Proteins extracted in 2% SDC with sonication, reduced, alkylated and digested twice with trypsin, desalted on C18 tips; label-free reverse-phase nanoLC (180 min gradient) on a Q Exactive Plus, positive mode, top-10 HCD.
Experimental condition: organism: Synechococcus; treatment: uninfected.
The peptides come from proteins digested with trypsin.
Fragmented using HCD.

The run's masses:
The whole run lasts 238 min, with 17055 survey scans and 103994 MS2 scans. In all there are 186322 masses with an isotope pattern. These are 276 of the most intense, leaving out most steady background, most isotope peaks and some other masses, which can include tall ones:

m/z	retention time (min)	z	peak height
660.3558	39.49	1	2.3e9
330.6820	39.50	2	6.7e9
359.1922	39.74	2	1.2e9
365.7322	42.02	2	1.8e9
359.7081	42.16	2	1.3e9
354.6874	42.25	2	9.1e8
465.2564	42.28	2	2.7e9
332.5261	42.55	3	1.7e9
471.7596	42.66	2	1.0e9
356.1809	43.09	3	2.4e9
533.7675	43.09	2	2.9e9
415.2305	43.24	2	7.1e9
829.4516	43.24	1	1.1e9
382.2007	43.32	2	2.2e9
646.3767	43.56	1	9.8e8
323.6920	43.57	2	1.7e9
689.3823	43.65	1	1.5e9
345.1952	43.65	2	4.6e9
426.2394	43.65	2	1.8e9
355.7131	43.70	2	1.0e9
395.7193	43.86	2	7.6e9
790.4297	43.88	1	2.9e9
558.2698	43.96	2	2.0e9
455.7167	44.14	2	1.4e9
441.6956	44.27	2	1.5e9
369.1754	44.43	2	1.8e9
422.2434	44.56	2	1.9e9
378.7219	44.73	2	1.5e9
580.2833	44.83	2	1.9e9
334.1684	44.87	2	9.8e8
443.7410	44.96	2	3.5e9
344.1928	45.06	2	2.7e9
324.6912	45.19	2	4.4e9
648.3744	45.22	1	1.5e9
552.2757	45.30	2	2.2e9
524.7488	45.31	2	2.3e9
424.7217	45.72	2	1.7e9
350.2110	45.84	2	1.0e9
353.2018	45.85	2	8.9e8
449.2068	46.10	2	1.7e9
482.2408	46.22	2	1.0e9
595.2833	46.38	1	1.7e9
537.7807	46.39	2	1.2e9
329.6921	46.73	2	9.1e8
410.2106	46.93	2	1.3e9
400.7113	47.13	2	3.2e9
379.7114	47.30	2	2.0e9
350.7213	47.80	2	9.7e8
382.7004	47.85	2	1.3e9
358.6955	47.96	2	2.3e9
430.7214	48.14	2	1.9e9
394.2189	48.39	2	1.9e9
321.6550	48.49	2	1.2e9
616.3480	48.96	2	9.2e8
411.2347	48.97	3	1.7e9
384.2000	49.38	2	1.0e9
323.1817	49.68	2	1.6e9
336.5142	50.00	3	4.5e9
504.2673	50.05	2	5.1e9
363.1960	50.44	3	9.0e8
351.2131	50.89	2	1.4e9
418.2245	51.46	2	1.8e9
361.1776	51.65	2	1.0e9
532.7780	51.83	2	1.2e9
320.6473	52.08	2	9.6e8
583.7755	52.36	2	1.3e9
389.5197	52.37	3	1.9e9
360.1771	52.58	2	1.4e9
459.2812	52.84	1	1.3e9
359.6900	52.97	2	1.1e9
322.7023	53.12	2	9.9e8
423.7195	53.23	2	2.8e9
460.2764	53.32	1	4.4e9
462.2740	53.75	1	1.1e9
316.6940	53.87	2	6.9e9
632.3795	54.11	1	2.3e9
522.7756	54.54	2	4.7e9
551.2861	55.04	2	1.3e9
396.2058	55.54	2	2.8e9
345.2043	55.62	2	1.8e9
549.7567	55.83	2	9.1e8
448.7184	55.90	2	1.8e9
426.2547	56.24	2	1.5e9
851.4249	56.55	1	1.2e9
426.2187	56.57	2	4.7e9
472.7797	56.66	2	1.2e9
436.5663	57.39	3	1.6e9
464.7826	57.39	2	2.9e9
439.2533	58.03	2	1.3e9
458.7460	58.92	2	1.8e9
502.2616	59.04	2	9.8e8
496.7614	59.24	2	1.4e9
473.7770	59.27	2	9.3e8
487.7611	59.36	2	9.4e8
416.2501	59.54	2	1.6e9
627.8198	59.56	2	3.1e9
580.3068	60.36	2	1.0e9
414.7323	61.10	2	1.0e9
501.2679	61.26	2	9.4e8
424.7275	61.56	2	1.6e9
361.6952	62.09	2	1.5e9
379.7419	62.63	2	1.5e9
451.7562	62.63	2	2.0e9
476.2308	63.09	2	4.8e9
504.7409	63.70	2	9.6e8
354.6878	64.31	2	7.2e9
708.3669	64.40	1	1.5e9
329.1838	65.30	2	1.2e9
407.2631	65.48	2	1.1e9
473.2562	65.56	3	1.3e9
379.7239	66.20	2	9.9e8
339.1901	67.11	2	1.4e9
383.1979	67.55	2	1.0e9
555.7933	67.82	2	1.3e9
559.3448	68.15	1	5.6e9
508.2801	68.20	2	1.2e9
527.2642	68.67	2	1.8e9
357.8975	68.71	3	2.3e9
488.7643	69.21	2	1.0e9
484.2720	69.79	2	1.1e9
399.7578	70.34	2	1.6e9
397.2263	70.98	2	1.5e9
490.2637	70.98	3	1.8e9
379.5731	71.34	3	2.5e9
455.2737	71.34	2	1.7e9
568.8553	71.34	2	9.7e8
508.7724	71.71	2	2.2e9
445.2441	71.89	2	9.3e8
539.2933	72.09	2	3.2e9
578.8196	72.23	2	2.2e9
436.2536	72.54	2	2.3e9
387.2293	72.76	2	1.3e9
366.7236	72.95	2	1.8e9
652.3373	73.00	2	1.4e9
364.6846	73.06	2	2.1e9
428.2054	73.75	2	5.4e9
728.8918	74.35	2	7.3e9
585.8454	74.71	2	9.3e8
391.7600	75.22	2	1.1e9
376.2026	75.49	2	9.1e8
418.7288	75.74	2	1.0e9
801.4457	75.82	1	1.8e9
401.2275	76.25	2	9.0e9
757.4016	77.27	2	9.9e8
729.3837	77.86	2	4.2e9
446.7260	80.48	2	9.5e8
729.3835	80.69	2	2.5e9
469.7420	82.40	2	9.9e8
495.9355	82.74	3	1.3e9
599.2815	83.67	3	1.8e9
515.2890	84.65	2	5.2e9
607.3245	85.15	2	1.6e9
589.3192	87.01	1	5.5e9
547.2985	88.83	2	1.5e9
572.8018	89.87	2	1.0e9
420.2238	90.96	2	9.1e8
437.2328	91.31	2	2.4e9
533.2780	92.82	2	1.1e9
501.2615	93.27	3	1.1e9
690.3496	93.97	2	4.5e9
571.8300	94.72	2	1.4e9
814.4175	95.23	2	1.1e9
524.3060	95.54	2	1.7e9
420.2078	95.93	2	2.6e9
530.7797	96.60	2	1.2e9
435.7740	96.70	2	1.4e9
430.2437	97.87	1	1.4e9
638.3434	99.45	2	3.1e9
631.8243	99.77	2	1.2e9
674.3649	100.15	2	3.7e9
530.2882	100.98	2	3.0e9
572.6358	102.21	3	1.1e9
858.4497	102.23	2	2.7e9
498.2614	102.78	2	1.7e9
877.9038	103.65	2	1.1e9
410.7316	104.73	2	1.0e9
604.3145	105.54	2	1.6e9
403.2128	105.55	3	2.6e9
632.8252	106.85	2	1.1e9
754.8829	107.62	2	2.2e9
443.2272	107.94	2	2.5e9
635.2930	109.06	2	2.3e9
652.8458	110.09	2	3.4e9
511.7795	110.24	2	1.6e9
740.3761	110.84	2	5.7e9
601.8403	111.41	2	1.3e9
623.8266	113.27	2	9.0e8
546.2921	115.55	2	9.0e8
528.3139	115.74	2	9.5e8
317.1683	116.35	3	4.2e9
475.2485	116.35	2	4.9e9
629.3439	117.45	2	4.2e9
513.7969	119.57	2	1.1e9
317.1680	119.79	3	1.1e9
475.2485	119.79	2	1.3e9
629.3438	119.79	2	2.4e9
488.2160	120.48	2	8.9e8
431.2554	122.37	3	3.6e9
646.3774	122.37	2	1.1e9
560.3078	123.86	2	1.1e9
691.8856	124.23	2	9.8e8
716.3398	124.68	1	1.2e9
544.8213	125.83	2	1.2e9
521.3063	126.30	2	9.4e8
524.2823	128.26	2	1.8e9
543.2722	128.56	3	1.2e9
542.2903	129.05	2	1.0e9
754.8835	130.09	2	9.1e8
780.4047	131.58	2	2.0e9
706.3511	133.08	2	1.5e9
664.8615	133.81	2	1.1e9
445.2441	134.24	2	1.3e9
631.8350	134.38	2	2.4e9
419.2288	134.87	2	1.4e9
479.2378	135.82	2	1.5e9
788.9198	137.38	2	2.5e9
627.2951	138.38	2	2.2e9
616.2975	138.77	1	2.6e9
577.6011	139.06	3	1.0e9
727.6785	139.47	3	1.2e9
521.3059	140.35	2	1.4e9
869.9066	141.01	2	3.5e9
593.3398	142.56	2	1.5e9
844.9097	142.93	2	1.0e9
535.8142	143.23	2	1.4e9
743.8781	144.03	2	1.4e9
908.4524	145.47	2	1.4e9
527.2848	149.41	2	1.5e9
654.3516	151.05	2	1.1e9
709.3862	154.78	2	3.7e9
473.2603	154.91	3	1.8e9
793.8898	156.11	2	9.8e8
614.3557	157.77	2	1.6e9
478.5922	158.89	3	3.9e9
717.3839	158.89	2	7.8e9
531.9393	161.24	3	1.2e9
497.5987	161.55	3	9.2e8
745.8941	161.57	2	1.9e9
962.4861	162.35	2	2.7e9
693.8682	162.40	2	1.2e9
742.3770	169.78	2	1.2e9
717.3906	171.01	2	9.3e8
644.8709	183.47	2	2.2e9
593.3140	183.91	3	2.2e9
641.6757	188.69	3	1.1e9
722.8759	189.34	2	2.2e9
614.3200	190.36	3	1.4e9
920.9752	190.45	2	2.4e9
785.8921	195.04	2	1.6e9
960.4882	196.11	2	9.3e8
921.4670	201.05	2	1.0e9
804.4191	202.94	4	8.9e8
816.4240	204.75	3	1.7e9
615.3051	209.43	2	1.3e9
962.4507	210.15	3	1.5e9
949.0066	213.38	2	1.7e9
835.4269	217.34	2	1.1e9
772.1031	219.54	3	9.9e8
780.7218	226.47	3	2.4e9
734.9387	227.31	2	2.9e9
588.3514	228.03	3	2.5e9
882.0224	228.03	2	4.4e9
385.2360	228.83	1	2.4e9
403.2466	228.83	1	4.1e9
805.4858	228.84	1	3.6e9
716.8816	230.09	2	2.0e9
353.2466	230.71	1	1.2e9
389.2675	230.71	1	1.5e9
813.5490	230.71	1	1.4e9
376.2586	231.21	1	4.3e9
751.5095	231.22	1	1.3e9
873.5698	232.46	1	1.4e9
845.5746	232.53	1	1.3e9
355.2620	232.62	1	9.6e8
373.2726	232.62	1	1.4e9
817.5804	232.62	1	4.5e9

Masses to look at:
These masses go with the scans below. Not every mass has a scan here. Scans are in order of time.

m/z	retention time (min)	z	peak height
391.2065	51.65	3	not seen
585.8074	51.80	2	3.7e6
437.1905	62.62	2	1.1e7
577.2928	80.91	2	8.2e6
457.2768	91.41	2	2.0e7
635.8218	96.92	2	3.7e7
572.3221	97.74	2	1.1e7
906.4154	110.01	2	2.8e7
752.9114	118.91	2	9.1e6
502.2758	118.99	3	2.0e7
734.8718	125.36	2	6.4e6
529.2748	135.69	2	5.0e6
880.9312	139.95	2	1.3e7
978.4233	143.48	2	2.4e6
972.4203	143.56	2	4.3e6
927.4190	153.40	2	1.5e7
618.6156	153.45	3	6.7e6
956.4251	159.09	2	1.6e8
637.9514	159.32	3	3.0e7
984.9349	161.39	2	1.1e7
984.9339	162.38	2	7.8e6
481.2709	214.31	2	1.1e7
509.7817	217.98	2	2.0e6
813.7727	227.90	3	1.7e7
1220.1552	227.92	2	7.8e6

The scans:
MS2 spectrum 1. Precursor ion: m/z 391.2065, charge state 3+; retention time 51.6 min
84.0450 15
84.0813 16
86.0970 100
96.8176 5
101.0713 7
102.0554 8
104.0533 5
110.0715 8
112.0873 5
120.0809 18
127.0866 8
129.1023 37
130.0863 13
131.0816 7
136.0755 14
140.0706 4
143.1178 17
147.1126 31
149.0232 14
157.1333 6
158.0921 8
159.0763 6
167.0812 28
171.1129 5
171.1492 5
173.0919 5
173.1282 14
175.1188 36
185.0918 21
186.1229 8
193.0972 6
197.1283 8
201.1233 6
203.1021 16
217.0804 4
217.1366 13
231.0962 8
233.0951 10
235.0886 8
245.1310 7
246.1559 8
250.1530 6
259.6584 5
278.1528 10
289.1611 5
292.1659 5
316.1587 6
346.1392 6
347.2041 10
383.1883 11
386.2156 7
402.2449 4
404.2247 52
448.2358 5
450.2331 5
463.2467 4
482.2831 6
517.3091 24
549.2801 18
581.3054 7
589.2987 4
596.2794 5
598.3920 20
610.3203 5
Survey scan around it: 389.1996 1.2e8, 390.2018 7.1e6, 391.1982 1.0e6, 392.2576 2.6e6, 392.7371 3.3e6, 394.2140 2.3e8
Candidates: not identified

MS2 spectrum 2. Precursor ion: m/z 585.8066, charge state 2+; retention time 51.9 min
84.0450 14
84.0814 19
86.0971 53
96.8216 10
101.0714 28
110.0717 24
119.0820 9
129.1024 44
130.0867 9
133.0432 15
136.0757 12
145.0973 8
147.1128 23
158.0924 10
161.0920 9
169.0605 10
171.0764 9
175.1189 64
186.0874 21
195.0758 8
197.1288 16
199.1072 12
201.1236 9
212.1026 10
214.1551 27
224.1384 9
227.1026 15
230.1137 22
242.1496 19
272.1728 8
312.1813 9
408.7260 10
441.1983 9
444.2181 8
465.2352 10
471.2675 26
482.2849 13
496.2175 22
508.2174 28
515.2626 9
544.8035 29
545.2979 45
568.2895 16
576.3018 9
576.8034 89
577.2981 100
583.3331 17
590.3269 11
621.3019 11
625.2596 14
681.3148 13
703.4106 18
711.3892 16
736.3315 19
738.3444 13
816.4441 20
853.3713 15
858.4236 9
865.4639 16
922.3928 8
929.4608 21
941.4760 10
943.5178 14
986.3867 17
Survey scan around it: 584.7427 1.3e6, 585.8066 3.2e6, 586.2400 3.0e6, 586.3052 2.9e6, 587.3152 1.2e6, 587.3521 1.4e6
Candidates:
1. QLAM(+15.99)QTGLHR [99%]
Assigned peaks:
175.1189	y1 +R
312.1813	y2 +H
482.2849	y4 +GL
583.3331	y5 +T
711.3892	y6 +Q
858.4236	y7 +M(+15.99)
929.4608	y8 +A
465.2352	y8++
242.1496	b2 +QL
158.0924	y1-NH3
865.4639	y8-CH4SO
224.1384	b2-H2O
101.0714	a1
214.1551	a2
576.8034	prec-H2O++
577.2981	prec-NH3++
212.1026	internal-QT-H2O
230.1137	internal-QT
84.0450	immonium Q-NH3
86.0971	immonium L/I
110.0717	immonium H

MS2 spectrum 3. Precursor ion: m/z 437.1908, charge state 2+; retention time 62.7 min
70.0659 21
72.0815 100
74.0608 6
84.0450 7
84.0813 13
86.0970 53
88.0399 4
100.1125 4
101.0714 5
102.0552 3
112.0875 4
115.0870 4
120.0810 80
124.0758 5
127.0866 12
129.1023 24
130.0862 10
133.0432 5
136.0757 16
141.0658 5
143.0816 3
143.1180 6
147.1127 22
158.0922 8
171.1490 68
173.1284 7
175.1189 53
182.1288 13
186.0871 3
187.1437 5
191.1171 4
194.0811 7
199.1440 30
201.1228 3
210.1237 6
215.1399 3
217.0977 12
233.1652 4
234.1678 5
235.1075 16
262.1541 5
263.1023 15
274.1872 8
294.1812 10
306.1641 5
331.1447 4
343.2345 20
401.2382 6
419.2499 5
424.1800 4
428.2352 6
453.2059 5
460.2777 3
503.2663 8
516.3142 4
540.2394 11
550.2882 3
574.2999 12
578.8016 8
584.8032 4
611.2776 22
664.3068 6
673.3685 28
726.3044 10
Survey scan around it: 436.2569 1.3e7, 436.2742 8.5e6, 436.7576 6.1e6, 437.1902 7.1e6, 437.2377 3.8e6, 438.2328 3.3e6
Candidates:
1. FDASYDR [98%]
Assigned peaks:
175.1189	y1 +R
453.2059	y3 +YD
540.2394	y4 +S
611.2776	y5 +A
726.3044	y6 +D
263.1023	b2 +FD
158.0922	y1-NH3
235.1075	a2
88.0399	immonium D
112.0875	immonium R-NH3
120.0810	immonium F
136.0757	immonium Y

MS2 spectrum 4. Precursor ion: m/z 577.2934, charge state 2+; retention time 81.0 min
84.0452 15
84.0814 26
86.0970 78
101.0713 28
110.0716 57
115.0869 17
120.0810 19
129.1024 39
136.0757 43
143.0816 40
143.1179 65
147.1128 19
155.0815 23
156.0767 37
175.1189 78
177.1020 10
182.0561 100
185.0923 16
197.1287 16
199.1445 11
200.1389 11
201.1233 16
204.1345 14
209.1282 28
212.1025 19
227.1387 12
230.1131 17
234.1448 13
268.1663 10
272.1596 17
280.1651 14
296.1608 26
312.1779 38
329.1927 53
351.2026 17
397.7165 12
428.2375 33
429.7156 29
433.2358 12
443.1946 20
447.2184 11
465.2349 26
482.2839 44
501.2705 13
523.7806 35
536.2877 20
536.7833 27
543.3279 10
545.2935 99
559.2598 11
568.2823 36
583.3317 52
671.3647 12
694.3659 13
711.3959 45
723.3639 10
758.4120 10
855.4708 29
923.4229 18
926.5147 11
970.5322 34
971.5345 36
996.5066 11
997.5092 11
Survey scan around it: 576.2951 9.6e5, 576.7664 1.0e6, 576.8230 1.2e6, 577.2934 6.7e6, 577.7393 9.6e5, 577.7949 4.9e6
Compared with scan 2, the neutral mass is about 17.03 Da lighter. Recurring here: scan 2's y1, y2, y4, y5, y6 and y8++.
Candidates:
1. (-17.03)-QLAM(+15.99)QTGLHR [99%]
Assigned peaks:
175.1189	y1 +R
312.1779	y2 +H
482.2839	y4 +GL
583.3317	y5 +T
711.3959	y6 +Q
429.7156	y7++ +M(+15.99)
465.2349	y8++ +A
296.1608	b3 +(-17.03)-QLA
443.1946	b4 +M(+15.99)
694.3659	y6-NH3
397.7165	y7-CH4SO++
433.2358	y8-CH4SO++
84.0452	a1
197.1287	a2
268.1663	a3
545.2935	prec-CH4SO++
568.2823	prec-H2O++
272.1596	internal-TGL
86.0970	immonium L/I
101.0713	immonium Q
110.0716	immonium H

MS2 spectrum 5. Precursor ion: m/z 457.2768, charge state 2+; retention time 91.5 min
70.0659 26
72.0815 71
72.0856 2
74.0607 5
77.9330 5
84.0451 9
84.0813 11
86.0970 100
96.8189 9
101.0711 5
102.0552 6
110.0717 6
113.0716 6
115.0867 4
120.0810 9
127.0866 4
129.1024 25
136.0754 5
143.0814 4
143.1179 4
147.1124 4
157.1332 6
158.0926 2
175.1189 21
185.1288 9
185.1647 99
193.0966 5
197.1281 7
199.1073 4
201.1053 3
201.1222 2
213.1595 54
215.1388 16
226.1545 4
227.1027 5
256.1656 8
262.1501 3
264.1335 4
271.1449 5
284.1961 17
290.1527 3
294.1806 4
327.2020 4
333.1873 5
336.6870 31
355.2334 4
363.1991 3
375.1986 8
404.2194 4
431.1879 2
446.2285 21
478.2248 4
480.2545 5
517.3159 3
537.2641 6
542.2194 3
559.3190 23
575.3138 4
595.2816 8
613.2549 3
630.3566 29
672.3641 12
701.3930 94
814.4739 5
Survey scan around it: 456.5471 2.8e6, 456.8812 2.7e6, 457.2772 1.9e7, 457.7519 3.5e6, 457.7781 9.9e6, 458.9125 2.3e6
Candidates:
1. VLAALAAER [99%]
Assigned peaks:
175.1189	y1 +R
375.1986	y3 +AE
559.3190	y5 +LA
630.3566	y6 +A
701.3930	y7 +A
814.4739	y8 +L
213.1595	b2 +VL
284.1961	b3 +A
355.2334	b4 +A
158.0926	y1-NH3
185.1647	a2
115.0867	internal-AA-CO
143.0814	internal-AA
157.1332	internal-LA-CO
185.1288	internal-LA
256.1656	internal-LAA
327.2020	internal-AALA
72.0815	immonium V
84.0451	immonium E-H2O
86.0970	immonium L/I
102.0552	immonium E

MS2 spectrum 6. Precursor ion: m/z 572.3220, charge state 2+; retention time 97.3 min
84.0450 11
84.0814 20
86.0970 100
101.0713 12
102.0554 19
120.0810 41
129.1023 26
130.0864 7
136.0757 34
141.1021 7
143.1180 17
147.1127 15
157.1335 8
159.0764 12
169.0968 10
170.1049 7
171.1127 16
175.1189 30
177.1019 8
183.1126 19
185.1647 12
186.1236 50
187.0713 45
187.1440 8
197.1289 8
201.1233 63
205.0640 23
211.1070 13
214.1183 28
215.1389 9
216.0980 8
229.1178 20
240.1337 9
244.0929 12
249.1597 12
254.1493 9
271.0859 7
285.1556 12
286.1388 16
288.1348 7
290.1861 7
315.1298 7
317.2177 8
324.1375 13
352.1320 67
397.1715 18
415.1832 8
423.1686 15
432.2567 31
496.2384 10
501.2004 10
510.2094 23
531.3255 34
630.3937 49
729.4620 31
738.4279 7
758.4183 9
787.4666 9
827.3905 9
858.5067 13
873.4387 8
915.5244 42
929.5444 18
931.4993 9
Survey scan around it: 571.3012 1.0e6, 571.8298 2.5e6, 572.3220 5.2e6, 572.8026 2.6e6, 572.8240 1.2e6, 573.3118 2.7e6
Candidates:
1. EVGEVVVGTVR [99%]
Assigned peaks:
175.1189	y1 +R
432.2567	y4 +GTV
531.3255	y5 +V
630.3937	y6 +V
729.4620	y7 +V
858.5067	y8 +E
915.5244	y9 +G
229.1178	b2 +EV
286.1388	b3 +G
415.1832	b4 +E
211.1070	b2-H2O
397.1715	b4-H2O
496.2384	b5-H2O
102.0554	a1
201.1233	a2
84.0450	immonium E-H2O

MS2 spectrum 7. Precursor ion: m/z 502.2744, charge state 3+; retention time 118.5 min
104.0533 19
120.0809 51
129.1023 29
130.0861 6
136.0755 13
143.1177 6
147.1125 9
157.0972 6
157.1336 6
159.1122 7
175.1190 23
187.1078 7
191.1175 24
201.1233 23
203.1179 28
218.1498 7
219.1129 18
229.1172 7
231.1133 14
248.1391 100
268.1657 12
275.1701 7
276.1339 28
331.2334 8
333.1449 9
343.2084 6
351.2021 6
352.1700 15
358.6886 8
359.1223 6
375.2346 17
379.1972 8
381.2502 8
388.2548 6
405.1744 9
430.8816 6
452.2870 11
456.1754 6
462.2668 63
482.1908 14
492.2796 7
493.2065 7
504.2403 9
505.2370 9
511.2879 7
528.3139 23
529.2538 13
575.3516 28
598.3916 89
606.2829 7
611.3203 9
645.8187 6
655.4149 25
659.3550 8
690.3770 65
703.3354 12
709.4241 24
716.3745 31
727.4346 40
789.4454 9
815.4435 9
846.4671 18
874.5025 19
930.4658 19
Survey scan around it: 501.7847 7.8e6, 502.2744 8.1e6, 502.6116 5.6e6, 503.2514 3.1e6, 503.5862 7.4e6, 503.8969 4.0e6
Candidates:
1. KLASQMGVDLSTVR [99%]
Assigned peaks:
175.1190	y1 +R
375.2346	y3 +TV
462.2668	y4 +S
575.3516	y5 +L
690.3770	y6 +D
789.4454	y7 +V
846.4671	y8 +G
528.3139	b5
659.3550	b6 +M
716.3745	b7 +G
358.6886	b7++
815.4435	b8 +V
930.4658	b9 +D
511.2879	b5-NH3
104.0533	immonium M

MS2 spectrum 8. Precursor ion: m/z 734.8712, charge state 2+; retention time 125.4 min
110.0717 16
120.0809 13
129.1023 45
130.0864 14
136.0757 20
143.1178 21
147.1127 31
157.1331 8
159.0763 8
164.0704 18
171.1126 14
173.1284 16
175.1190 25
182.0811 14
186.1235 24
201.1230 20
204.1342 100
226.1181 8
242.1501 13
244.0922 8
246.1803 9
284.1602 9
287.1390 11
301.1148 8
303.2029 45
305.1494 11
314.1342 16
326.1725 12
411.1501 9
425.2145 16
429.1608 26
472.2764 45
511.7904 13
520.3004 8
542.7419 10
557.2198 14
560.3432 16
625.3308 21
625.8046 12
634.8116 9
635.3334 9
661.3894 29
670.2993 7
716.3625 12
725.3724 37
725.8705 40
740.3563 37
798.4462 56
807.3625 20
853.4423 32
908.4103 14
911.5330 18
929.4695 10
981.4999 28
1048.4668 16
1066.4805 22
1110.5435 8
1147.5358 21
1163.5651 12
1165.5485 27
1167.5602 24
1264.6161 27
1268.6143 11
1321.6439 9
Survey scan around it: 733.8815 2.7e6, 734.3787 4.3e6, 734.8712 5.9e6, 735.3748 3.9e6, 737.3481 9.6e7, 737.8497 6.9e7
Candidates:
1. LSTGEQLDSLSYR [90%]
Assigned peaks:
175.1190	y1 +R
425.2145	y3 +SY
625.3308	y5 +SL
740.3563	y6 +D
853.4423	y7 +L
981.4999	y8 +Q
1110.5435	y9 +E
1167.5602	y10 +G
1268.6143	y11 +T
634.8116	y11++
201.1230	b2 +LS
625.8046	y11-H2O++
284.1602	b3-H2O
173.1284	a2
136.0757	immonium Y

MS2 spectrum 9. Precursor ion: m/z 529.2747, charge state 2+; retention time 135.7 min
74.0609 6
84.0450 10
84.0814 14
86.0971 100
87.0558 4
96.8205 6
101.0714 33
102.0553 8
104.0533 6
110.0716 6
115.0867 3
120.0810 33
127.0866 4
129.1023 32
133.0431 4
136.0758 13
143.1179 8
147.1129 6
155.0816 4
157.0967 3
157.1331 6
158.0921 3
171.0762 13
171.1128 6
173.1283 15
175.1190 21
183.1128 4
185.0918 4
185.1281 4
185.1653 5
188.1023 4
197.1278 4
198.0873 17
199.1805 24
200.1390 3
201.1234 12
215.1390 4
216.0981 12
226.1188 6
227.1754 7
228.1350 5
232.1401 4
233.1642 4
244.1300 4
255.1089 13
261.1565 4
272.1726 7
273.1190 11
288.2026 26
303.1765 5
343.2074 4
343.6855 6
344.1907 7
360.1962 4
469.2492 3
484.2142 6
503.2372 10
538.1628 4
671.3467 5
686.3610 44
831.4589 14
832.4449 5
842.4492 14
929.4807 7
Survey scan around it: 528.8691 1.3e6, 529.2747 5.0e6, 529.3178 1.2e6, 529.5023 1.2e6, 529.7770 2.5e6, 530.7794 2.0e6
Candidates:
1. (+57.02)-ASGVPWDLR [85%]
2. something unlisted [15%]
Assigned peaks:
175.1190	y1 +R
288.2026	y2 +L
686.3610	y5 +PWD
343.6855	y5++
842.4492	y7 +GV
929.4807	y8 +S
216.0981	b2 +(+57.02)-AS
273.1190	b3 +G
158.0921	y1-NH3
198.0873	b2-H2O
255.1089	b3-H2O
101.0714	a1
188.1023	a2
129.1023	internal-GV-CO
157.0967	internal-GV
197.1278	internal-VP
226.1188	internal-SGV-H2O
244.1300	internal-SGV
86.0971	immonium L/I

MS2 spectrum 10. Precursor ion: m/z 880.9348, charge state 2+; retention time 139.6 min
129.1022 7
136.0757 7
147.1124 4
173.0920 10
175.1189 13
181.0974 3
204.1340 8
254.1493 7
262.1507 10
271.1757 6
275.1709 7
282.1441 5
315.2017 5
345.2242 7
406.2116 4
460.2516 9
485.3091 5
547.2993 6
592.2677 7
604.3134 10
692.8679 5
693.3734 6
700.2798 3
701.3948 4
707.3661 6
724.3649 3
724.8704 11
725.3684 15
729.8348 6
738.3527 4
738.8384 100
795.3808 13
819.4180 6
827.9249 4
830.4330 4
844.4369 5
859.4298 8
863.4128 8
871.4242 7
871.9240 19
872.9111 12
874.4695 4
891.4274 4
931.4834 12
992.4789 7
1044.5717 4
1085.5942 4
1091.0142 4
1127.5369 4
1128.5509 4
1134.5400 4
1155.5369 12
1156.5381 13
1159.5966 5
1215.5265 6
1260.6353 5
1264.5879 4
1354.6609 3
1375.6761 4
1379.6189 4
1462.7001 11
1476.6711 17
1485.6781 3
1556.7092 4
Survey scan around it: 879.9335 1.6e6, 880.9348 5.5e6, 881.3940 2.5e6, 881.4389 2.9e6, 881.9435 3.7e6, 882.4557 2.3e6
Candidates:
1. TALPNGTSQWISGADSR [90%]
Assigned peaks:
175.1189	y1 +R
262.1507	y2 +S
592.2677	y6
891.4274	y8 +WI
1264.5879	y12
738.3527	y14++ +PN
173.0920	b2 +TA
729.8348	y14-NH3++
724.3649	b8-H2O
871.9240	prec-H2O++
Likely co-fragmented peptide: RFQQFPGMYPTMAGK/2 at m/z 879.93, with y1 147.1124, y2 204.1340, y3 275.1709, y4 406.2116, y6 604.3134, b5 707.3661, b8 992.4789, b9 1155.5369

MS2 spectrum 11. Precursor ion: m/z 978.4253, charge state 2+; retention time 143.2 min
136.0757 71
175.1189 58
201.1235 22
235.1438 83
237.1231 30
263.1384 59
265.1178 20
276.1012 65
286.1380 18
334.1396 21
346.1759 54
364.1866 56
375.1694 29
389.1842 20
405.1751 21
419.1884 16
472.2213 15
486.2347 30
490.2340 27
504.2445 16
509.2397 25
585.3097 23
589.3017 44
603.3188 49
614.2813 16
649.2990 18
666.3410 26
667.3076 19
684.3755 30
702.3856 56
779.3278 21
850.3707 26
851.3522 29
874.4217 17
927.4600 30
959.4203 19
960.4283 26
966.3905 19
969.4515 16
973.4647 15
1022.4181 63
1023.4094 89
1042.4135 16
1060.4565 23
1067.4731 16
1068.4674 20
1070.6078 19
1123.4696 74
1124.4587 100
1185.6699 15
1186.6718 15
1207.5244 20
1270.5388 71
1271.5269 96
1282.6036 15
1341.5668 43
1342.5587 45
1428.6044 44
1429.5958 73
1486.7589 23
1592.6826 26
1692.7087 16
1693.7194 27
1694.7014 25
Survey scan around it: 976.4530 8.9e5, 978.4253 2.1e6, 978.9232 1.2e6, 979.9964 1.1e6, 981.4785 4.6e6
Candidates:
1. YVTYSAFTGDAS(+27.99)VM(+15.99)EDR [85%]
2. something unlisted [15%]
Assigned peaks:
175.1189	y1 +R
419.1884	y3 +ED
851.3522	y7
966.3905	y8 +D
1023.4094	y9 +G
1124.4587	y10 +T
1271.5269	y11 +F
1342.5587	y12 +A
1429.5958	y13 +S
1592.6826	y14 +Y
1693.7194	y15 +T
263.1384	b2 +YV
364.1866	b3 +T
614.2813	b5 +YS
1060.4565	y10-CH4SO
1207.5244	y11-CH4SO
346.1759	b3-H2O
509.2397	b4-H2O
667.3076	b6-H2O
235.1438	a2
201.1235	internal-VT
237.1231	internal-TY-CO
265.1178	internal-TY
286.1380	internal-AS(+27.99)V
136.0757	immonium Y

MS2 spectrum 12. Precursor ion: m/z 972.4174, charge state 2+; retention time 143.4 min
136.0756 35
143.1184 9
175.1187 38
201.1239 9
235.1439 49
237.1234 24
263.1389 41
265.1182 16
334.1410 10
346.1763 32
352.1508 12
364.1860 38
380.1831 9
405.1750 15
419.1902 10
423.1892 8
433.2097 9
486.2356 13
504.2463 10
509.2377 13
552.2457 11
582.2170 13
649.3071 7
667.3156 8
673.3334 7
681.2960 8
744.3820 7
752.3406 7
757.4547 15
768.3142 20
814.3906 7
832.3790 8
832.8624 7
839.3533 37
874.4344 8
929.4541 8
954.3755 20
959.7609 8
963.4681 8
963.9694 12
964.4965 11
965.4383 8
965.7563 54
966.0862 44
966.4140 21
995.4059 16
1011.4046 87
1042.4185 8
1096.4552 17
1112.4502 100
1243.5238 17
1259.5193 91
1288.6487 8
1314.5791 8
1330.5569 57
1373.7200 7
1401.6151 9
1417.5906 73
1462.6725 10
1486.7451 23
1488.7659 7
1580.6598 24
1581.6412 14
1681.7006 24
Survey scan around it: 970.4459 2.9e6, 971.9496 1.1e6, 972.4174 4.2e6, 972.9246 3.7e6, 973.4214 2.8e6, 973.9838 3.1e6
Relative to scan 11, this peptide measures about 12.02 Da lighter. Shared peaks include that scan's b2, b3, y1 and y3. Shifted by that mass: that scan's y7 to 839.3533, y8 to 954.3755, y9 to 1011.4046, y10 to 1112.4502, y11 to 1259.5193.
Candidates:
1. YVTYSAFTGDASVM(+31.99)EDR [90%]
Assigned peaks:
175.1187	y1 +R
419.1902	y3 +ED
582.2170	y4 +M(+31.99)
768.3142	y6 +SV
839.3533	y7 +A
954.3755	y8 +D
1011.4046	y9 +G
1112.4502	y10 +T
1259.5193	y11 +F
1330.5569	y12 +A
1417.5906	y13 +S
1580.6598	y14 +Y
1681.7006	y15 +T
263.1389	b2 +YV
364.1860	b3 +T
832.3790	b7
346.1763	b3-H2O
509.2377	b4-H2O
667.3156	b6-H2O
235.1439	a2
201.1239	internal-VT
237.1234	internal-TY-CO
265.1182	internal-TY
334.1410	internal-TYS-H2O
352.1508	internal-TYS
423.1892	internal-TYSA
136.0756	immonium Y

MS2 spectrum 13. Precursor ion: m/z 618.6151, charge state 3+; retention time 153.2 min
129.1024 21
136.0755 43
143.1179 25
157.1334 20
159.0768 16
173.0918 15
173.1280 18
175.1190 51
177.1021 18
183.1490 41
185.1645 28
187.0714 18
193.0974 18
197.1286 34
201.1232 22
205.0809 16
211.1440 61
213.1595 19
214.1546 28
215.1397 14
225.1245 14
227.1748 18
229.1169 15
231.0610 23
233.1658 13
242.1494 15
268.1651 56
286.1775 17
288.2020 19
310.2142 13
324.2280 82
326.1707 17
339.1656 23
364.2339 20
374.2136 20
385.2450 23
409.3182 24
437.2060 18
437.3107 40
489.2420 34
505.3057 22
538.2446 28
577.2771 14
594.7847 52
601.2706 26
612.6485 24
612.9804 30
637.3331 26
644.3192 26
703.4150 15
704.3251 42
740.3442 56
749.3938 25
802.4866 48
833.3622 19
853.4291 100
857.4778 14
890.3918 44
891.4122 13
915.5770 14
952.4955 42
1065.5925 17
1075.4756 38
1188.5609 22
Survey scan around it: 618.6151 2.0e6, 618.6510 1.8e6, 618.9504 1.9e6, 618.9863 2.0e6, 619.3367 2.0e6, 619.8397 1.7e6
Candidates:
1. YDGWVTELGESQDAQR [90%]
Assigned peaks:
175.1190	y1 +R
374.2136	y3 +AQ
489.2420	y4 +D
704.3251	y6 +SQ
833.3622	y7 +E
890.3918	y8 +G
136.0755	immonium Y

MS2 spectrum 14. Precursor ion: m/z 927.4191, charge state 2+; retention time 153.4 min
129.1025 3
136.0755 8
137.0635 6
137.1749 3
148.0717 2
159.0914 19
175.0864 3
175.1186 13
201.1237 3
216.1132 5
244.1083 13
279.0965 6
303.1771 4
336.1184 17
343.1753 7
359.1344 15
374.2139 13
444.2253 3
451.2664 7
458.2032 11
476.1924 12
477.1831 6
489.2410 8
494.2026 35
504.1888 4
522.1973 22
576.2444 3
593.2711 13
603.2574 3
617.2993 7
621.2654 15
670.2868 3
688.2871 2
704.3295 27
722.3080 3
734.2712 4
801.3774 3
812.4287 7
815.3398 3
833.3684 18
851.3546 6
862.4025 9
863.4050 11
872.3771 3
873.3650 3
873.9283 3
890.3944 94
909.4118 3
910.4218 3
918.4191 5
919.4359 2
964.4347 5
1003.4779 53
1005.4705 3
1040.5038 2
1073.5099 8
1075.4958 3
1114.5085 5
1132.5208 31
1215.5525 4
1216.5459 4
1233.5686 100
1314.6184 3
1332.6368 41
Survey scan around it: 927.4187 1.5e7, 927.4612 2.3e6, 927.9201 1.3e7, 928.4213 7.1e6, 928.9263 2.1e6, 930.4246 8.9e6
The same neutral mass as scan 13, in a different charge state and at about the same time. The peaks in common include scan 13's y1, y3, y4, y6, y7 and y8.
Candidates:
1. YDGWVTELGESQDAQR [99%]
Assigned peaks:
175.1186	y1 +R
303.1771	y2 +Q
374.2139	y3 +A
489.2410	y4 +D
617.2993	y5 +Q
704.3295	y6 +S
833.3684	y7 +E
890.3944	y8 +G
1003.4779	y9 +L
1132.5208	y10 +E
1233.5686	y11 +T
1332.6368	y12 +V
279.0965	b2 +YD
336.1184	b3 +G
522.1973	b4 +W
621.2654	b5 +V
722.3080	b6 +T
851.3546	b7 +E
964.4347	b8 +L
872.3771	y8-H2O
873.3650	y8-NH3
1114.5085	y10-H2O
1215.5525	y11-H2O
1216.5459	y11-NH3
1314.6184	y12-H2O
504.1888	b4-H2O
603.2574	b5-H2O
494.2026	a4
593.2711	a5
918.4191	prec-H2O++
201.1237	internal-VT
216.1132	internal-GW-CO
244.1083	internal-GW
343.1753	internal-GWV
359.1344	internal-DGW
444.2253	internal-GWVT
458.2032	internal-DGWV
136.0755	immonium Y
159.0914	immonium W

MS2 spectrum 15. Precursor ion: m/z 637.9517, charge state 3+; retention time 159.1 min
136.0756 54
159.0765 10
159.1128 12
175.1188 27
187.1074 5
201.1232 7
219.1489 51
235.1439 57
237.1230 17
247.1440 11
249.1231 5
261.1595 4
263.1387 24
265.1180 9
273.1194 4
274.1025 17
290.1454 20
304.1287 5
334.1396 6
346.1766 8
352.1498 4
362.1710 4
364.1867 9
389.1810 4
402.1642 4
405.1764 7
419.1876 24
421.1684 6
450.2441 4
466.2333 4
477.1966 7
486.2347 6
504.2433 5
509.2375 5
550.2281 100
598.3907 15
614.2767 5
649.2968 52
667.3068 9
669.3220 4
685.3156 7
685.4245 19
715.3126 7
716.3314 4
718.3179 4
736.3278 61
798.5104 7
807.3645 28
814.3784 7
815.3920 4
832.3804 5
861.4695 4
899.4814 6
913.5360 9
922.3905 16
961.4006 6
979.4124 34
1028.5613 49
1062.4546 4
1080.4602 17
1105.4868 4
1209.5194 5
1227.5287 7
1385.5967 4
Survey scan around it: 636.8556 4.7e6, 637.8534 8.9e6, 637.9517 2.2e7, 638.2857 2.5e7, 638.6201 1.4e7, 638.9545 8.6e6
Compared with scan 12, this peptide measures about 31.99 Da lighter. Shared peaks include scan 12's b2, b3, b7, y1 and y3. Shifted by that mass: that scan's y4 to 550.2281, y6 to 736.3278, y7 to 807.3645, y8 to 922.3905, y9 to 979.4124.
Candidates:
1. YVTYSAFTGDASVMEDR [99%]
Assigned peaks:
175.1188	y1 +R
290.1454	y2 +D
419.1876	y3 +E
550.2281	y4 +M
649.2968	y5 +V
736.3278	y6 +S
807.3645	y7 +A
922.3905	y8 +D
979.4124	y9 +G
1080.4602	y10 +T
1227.5287	y11 +F
1385.5967	y13 +SA
263.1387	b2 +YV
364.1867	b3 +T
614.2767	b5 +YS
685.3156	b6 +A
832.3804	b7 +F
1105.4868	b10 +TGD
273.1194	y2-NH3
402.1642	y3-NH3
718.3179	y6-H2O
961.4006	y9-H2O
1062.4546	y10-H2O
1209.5194	y11-H2O
346.1766	b3-H2O
509.2375	b4-H2O
667.3068	b6-H2O
814.3784	b7-H2O
235.1439	a2
159.0765	internal-SA
159.1128	internal-SV-CO
187.1074	internal-SV
201.1232	internal-VT
237.1230	internal-TY-CO
249.1231	internal-FT
265.1180	internal-TY
274.1025	internal-TGD
334.1396	internal-TYS-H2O
352.1498	internal-TYS
421.1684	internal-FTGD
136.0756	immonium Y

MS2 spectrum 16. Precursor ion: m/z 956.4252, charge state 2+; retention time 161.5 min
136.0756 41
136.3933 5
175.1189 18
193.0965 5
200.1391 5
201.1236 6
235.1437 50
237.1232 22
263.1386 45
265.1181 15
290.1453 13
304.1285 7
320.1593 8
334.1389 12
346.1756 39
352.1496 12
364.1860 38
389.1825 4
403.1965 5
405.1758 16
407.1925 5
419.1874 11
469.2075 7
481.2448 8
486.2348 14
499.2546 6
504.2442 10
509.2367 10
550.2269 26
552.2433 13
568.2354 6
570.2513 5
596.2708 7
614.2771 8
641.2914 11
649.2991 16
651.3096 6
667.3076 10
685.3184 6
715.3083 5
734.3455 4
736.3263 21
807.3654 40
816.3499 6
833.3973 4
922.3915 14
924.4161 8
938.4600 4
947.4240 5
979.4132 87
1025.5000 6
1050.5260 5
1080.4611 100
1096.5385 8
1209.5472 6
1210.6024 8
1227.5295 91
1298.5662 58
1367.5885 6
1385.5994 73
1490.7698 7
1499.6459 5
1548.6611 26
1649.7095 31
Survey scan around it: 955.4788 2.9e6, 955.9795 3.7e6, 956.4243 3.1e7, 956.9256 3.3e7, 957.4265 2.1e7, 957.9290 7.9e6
The same neutral mass as scan 15, at another charge, but 2 min later. Recurring here: scan 15's y5, y6, y7, y8, y9, y10, y11 and y13.
Candidates:
1. YVTYSAFTGDASVMEDR [99%]
Assigned peaks:
175.1189	y1 +R
290.1453	y2 +D
419.1874	y3 +E
550.2269	y4 +M
649.2991	y5 +V
736.3263	y6 +S
807.3654	y7 +A
922.3915	y8 +D
979.4132	y9 +G
1080.4611	y10 +T
1227.5295	y11 +F
1298.5662	y12 +A
1385.5994	y13 +S
1548.6611	y14 +Y
1649.7095	y15 +T
263.1386	b2 +YV
364.1860	b3 +T
614.2771	b5 +YS
685.3184	b6 +A
1367.5885	y13-H2O
816.3499	y15-H2O++
346.1756	b3-H2O
509.2367	b4-H2O
596.2708	b5-H2O
667.3076	b6-H2O
235.1437	a2
947.4240	prec-H2O++
201.1236	internal-VT
237.1232	internal-TY-CO
265.1181	internal-TY
320.1593	internal-AFT
334.1389	internal-TYS-H2O
352.1496	internal-TYS
389.1825	internal-ASVM
407.1925	internal-SAFT
469.2075	internal-YSAF
136.0756	immonium Y

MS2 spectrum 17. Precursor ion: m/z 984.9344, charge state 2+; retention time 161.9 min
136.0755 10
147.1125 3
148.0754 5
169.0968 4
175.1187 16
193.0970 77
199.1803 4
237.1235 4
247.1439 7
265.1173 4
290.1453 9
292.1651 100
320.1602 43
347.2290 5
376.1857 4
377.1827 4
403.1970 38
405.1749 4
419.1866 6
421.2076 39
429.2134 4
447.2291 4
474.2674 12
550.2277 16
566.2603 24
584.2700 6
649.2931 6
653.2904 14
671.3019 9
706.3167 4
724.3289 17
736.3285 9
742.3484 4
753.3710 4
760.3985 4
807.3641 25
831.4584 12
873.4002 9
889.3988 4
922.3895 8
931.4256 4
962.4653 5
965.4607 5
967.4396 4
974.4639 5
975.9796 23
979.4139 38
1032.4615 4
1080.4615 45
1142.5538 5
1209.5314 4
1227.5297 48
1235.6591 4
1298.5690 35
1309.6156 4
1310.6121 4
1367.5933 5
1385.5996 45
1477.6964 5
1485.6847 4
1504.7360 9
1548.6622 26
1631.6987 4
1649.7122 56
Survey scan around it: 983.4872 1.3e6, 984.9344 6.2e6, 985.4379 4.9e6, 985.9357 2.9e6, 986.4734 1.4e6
Relative to scan 16, this peptide measures about 57.02 Da heavier. Recurring here: scan 16's y8, y9, y10, y11, y12, y13, y14 and y15. Moved by the same mass: scan 16's b2 to 320.1602, b3 to 421.2076, b5 to 671.3019.
Candidates:
1. (+57.02)-YVTYSAFTGDASVMEDR [70%]
2. something unlisted [30%]
Assigned peaks:
175.1187	y1 +R
290.1453	y2 +D
419.1866	y3 +E
550.2277	y4 +M
649.2931	y5 +V
736.3285	y6 +S
807.3641	y7 +A
922.3895	y8 +D
979.4139	y9 +G
1080.4615	y10 +T
1227.5297	y11 +F
1298.5690	y12 +A
1385.5996	y13 +S
1548.6622	y14 +Y
1649.7122	y15 +T
320.1602	b2 +(+57.02)-YV
421.2076	b3 +T
584.2700	b4 +Y
671.3019	b5 +S
1367.5933	y13-H2O
1631.6987	y15-H2O
403.1970	b3-H2O
566.2603	b4-H2O
653.2904	b5-H2O
724.3289	b6-H2O
193.0970	a1
292.1651	a2
237.1235	internal-TY-CO
265.1173	internal-TY
377.1827	internal-AFTG
136.0755	immonium Y

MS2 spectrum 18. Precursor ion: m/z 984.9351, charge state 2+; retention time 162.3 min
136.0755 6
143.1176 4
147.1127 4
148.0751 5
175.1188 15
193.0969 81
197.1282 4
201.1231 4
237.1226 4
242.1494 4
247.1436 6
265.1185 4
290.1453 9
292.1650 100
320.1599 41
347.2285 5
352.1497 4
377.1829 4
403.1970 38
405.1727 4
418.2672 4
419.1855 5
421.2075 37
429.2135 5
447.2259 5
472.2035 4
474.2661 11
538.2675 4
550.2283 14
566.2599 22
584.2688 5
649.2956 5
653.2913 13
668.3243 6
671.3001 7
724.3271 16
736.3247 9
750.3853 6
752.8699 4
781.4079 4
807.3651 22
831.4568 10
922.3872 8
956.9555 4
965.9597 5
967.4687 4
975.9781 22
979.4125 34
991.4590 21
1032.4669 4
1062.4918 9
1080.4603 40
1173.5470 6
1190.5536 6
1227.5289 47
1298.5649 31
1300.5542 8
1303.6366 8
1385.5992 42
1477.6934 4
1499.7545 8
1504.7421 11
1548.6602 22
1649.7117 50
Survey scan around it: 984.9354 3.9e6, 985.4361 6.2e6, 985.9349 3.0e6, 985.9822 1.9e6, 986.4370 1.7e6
Relative to scan 16, the neutral mass is about 57.02 Da heavier. Recurring here: that scan's y8, y9, y10, y11, y12, y13, y14 and y15. Shifted by that mass: that scan's b2 to 320.1599, b3 to 421.2075, b5 to 671.3001.
Candidates:
1. (+57.02)-YVTYSAFTGDASVMEDR [70%]
2. something unlisted [30%]
Assigned peaks:
175.1188	y1 +R
290.1453	y2 +D
419.1855	y3 +E
550.2283	y4 +M
649.2956	y5 +V
736.3247	y6 +S
807.3651	y7 +A
922.3872	y8 +D
979.4125	y9 +G
1080.4603	y10 +T
1227.5289	y11 +F
1298.5649	y12 +A
1385.5992	y13 +S
1548.6602	y14 +Y
1649.7117	y15 +T
320.1599	b2 +(+57.02)-YV
421.2075	b3 +T
584.2688	b4 +Y
671.3001	b5 +S
403.1970	b3-H2O
566.2599	b4-H2O
653.2913	b5-H2O
724.3271	b6-H2O
193.0969	a1
292.1650	a2
201.1231	internal-VT
237.1226	internal-TY-CO
265.1185	internal-TY
352.1497	internal-TYS
377.1829	internal-AFTG
136.0755	immonium Y

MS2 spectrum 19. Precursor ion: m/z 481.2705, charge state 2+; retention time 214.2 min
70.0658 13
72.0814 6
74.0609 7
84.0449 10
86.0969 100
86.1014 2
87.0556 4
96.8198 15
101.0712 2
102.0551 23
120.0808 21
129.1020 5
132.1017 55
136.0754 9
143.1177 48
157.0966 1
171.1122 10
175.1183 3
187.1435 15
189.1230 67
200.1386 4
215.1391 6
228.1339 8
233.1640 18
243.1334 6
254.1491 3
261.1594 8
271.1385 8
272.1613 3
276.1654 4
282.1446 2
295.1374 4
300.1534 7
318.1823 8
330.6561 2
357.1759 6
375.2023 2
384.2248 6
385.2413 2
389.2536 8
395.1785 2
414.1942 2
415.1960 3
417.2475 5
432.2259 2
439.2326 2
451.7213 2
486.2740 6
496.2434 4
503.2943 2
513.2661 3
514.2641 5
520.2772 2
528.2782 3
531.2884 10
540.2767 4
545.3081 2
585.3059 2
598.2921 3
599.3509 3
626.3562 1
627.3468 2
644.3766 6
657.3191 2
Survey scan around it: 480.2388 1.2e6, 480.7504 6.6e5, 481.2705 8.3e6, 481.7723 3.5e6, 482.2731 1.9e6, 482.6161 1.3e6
Candidates:
1. FLGVNLEGL [99%]
Assigned peaks:
132.1017	y1 +L
189.1230	y2 +G
261.1594	b2 +FL
318.1823	b3 +G
417.2475	b4 +V
531.2884	b5 +N
644.3766	b6 +L
171.1122	y2-H2O
300.1534	y3-H2O
514.2641	b5-NH3
627.3468	b6-NH3
233.1640	a2
389.2536	a4
503.2943	a5
129.1020	internal-GV-CO
157.0966	internal-GV
200.1386	internal-NL-CO
215.1391	internal-LE-CO
228.1339	internal-NL
243.1334	internal-LE
271.1385	internal-GVN
357.1759	internal-NLE
384.2248	internal-LGVN
72.0814	immonium V
84.0449	immonium E-H2O
86.0969	immonium L/I
87.0556	immonium N
102.0551	immonium E
120.0808	immonium F

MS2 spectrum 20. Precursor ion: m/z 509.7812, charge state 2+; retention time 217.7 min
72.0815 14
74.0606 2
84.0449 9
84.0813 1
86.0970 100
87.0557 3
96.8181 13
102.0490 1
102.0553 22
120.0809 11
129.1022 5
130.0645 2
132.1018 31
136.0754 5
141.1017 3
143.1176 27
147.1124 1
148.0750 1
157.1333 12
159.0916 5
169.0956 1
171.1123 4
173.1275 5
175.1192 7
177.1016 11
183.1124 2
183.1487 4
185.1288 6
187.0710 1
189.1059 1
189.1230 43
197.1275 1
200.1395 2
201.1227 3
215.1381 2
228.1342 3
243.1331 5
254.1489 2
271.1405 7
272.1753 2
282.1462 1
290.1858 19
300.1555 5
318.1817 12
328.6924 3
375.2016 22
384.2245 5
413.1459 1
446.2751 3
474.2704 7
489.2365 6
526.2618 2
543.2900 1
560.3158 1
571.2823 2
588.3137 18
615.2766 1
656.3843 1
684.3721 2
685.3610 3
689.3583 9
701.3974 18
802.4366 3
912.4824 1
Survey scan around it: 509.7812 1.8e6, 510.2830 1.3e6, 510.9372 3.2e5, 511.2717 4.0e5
Compared with scan 19, this peptide measures about 57.02 Da heavier. Recurring here: that scan's y1 and y2. Moved by the same mass: scan 19's b2 to 318.1817, b3 to 375.2016, b4 to 474.2704, b5 to 588.3137, b6 to 701.3974.
Candidates:
1. (+57.02)-FLGVNLEGL [70%]
2. something unlisted [30%]
Assigned peaks:
132.1018	y1 +L
189.1230	y2 +G
318.1817	b2 +(+57.02)-FL
375.2016	b3 +G
474.2704	b4 +V
588.3137	b5 +N
701.3974	b6 +L
171.1123	y2-H2O
300.1555	y3-H2O
571.2823	b5-NH3
684.3721	b6-NH3
177.1016	a1
290.1858	a2
446.2751	a4
560.3158	a5
187.0710	internal-EG
200.1395	internal-NL-CO
215.1381	internal-LE-CO
228.1342	internal-NL
243.1331	internal-LE
271.1405	internal-GVN
384.2245	internal-LGVN
72.0815	immonium V
84.0449	immonium E-H2O
86.0970	immonium L/I
87.0557	immonium N
102.0553	immonium E
120.0809	immonium F

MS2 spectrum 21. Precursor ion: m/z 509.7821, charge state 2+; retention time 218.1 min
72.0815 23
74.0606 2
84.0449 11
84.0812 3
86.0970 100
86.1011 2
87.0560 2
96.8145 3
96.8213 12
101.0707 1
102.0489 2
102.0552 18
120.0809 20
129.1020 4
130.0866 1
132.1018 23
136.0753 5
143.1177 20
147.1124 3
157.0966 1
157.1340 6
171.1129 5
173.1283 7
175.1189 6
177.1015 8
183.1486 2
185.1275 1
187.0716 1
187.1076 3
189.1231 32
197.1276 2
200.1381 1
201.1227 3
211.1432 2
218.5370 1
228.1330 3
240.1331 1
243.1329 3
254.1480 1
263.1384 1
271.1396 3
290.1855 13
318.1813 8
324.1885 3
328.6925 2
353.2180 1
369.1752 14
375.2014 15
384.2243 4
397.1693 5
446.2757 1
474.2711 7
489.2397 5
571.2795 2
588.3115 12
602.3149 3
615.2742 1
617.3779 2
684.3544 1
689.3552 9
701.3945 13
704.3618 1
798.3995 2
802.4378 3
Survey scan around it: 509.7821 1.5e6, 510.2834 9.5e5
Against scan 19, this peptide measures about 57.02 Da heavier. Shared peaks include that scan's y1 and y2. Shifted by that mass: that scan's b2 to 318.1813, b3 to 375.2014, b4 to 474.2711, b5 to 588.3115, b6 to 701.3945.
Candidates:
1. (+57.02)-FLGVNLEGL [75%]
2. something unlisted [25%]
Assigned peaks:
132.1018	y1 +L
189.1231	y2 +G
318.1813	b2 +(+57.02)-FL
375.2014	b3 +G
474.2711	b4 +V
588.3115	b5 +N
701.3945	b6 +L
171.1129	y2-H2O
684.3544	y7-NH3
571.2795	b5-NH3
177.1015	a1
290.1855	a2
446.2757	a4
129.1020	internal-GV-CO
157.0966	internal-GV
187.0716	internal-EG
200.1381	internal-NL-CO
228.1330	internal-NL
243.1329	internal-LE
271.1396	internal-GVN
384.2243	internal-LGVN
72.0815	immonium V
84.0449	immonium E-H2O
86.0970	immonium L/I
87.0560	immonium N
102.0552	immonium E
120.0809	immonium F

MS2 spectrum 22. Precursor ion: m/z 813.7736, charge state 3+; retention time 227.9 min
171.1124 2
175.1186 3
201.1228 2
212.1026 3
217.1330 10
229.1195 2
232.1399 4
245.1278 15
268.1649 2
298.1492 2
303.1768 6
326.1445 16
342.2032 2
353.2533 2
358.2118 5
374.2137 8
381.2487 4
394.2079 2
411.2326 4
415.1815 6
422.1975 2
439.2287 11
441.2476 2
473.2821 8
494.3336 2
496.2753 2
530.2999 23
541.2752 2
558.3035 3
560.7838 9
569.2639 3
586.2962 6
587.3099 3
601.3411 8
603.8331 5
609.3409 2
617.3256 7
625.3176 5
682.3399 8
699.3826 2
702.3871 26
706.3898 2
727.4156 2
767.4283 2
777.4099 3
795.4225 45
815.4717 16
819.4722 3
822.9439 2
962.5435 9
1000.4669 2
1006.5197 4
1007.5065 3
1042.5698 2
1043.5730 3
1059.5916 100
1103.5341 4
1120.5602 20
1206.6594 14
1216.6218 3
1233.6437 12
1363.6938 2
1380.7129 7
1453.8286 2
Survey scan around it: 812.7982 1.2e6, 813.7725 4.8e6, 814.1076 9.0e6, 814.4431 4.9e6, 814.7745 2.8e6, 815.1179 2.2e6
Candidates:
1. IGEDPLGIPNNLFPFITQVAAGR [99%]
Assigned peaks:
175.1186	y1 +R
232.1399	y2 +G
303.1768	y3 +A
374.2137	y4 +A
473.2821	y5 +V
601.3411	y6 +Q
702.3871	y7 +T
815.4717	y8 +I
962.5435	y9 +F
1059.5916	y10 +P
530.2999	y10++
1206.6594	y11 +F
603.8331	y11++
822.9439	y15++
171.1124	b2 +IG
415.1815	b4 +ED
625.3176	b6 +PL
682.3399	b7 +G
795.4225	b8 +I
1006.5197	b10 +PN
1120.5602	b11 +N
1233.6437	b12 +L
1380.7129	b13 +F
1042.5698	y10-NH3
777.4099	b8-H2O
1103.5341	b11-NH3
1216.6218	b12-NH3
1363.6938	b13-NH3
767.4283	a8
212.1026	internal-PN
217.1330	internal-FP-CO
245.1278	internal-FP
268.1649	internal-PLG
326.1445	internal-PNN
358.2118	internal-LFP
381.2487	internal-PLGI
439.2287	internal-IPNN
586.2962	internal-PNNLF

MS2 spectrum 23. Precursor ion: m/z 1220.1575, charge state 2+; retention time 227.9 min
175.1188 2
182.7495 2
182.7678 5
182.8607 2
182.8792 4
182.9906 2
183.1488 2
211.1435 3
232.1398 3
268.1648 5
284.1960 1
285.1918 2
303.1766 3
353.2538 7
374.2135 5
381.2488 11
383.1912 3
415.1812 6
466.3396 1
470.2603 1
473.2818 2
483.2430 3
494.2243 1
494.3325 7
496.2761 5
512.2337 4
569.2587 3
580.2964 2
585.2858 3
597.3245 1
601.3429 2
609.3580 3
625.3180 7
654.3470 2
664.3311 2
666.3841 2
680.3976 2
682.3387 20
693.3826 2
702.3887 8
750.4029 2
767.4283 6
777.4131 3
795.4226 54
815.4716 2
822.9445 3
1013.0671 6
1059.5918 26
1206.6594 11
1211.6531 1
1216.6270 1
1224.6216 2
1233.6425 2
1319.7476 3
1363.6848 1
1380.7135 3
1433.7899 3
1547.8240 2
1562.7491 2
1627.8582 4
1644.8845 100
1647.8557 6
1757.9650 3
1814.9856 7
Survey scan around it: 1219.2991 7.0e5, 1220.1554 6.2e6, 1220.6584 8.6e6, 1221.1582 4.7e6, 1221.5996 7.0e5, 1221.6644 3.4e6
Same neutral mass as scan 22, in a different charge state and at about the same time. The peaks in common include scan 22's y4, y5, y6, y7, y8, y10, y11 and y15++.
Candidates:
1. IGEDPLGIPNNLFPFITQVAAGR [99%]
Assigned peaks:
175.1188	y1 +R
232.1398	y2 +G
303.1766	y3 +A
374.2135	y4 +A
473.2818	y5 +V
601.3429	y6 +Q
702.3887	y7 +T
815.4716	y8 +I
1059.5918	y10 +PF
1206.6594	y11 +F
1319.7476	y12 +L
1433.7899	y13 +N
1547.8240	y14 +N
1644.8845	y15 +P
822.9445	y15++
1757.9650	y16 +I
1814.9856	y17 +G
1013.0671	y19++ +PL
415.1812	b4
512.2337	b5 +P
625.3180	b6 +L
682.3387	b7 +G
795.4226	b8 +I
1233.6425	b12
1380.7135	b13 +F
1627.8582	y15-NH3
494.2243	b5-H2O
664.3311	b7-H2O
777.4131	b8-H2O
1216.6270	b12-NH3
1363.6848	b13-NH3
597.3245	a6
654.3470	a7
767.4283	a8
183.1488	internal-PL-CO
211.1435	internal-PL
268.1648	internal-PLG
284.1960	internal-LGI
381.2488	internal-PLGI
383.1912	internal-DPLG

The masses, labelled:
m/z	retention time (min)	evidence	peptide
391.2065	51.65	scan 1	unknown
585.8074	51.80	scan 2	QLAM(+15.99)QTGLHR
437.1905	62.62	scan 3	FDASYDR
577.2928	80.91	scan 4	(-17.03)-QLAM(+15.99)QTGLHR
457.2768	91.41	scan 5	VLAALAAER
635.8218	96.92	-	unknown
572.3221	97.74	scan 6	EVGEVVVGTVR
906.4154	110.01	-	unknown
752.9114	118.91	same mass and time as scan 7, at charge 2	KLASQMGVDLSTVR
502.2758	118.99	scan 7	KLASQMGVDLSTVR
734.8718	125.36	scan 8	LSTGEQLDSLSYR
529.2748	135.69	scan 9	(+57.02)-ASGVPWDLR
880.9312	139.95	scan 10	TALPNGTSQWISGADSR
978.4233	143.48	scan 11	YVTYSAFTGDAS(+27.99)VM(+15.99)EDR
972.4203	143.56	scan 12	YVTYSAFTGDASVM(+31.99)EDR
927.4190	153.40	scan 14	YDGWVTELGESQDAQR
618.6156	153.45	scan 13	YDGWVTELGESQDAQR
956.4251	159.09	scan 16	YVTYSAFTGDASVMEDR
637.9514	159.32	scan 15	YVTYSAFTGDASVMEDR
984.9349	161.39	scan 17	(+57.02)-YVTYSAFTGDASVMEDR (uncertain)
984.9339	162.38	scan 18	(+57.02)-YVTYSAFTGDASVMEDR (uncertain)
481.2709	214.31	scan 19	FLGVNLEGL
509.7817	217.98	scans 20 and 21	(+57.02)-FLGVNLEGL (uncertain)
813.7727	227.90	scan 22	IGEDPLGIPNNLFPFITQVAAGR
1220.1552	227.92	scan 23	IGEDPLGIPNNLFPFITQVAAGR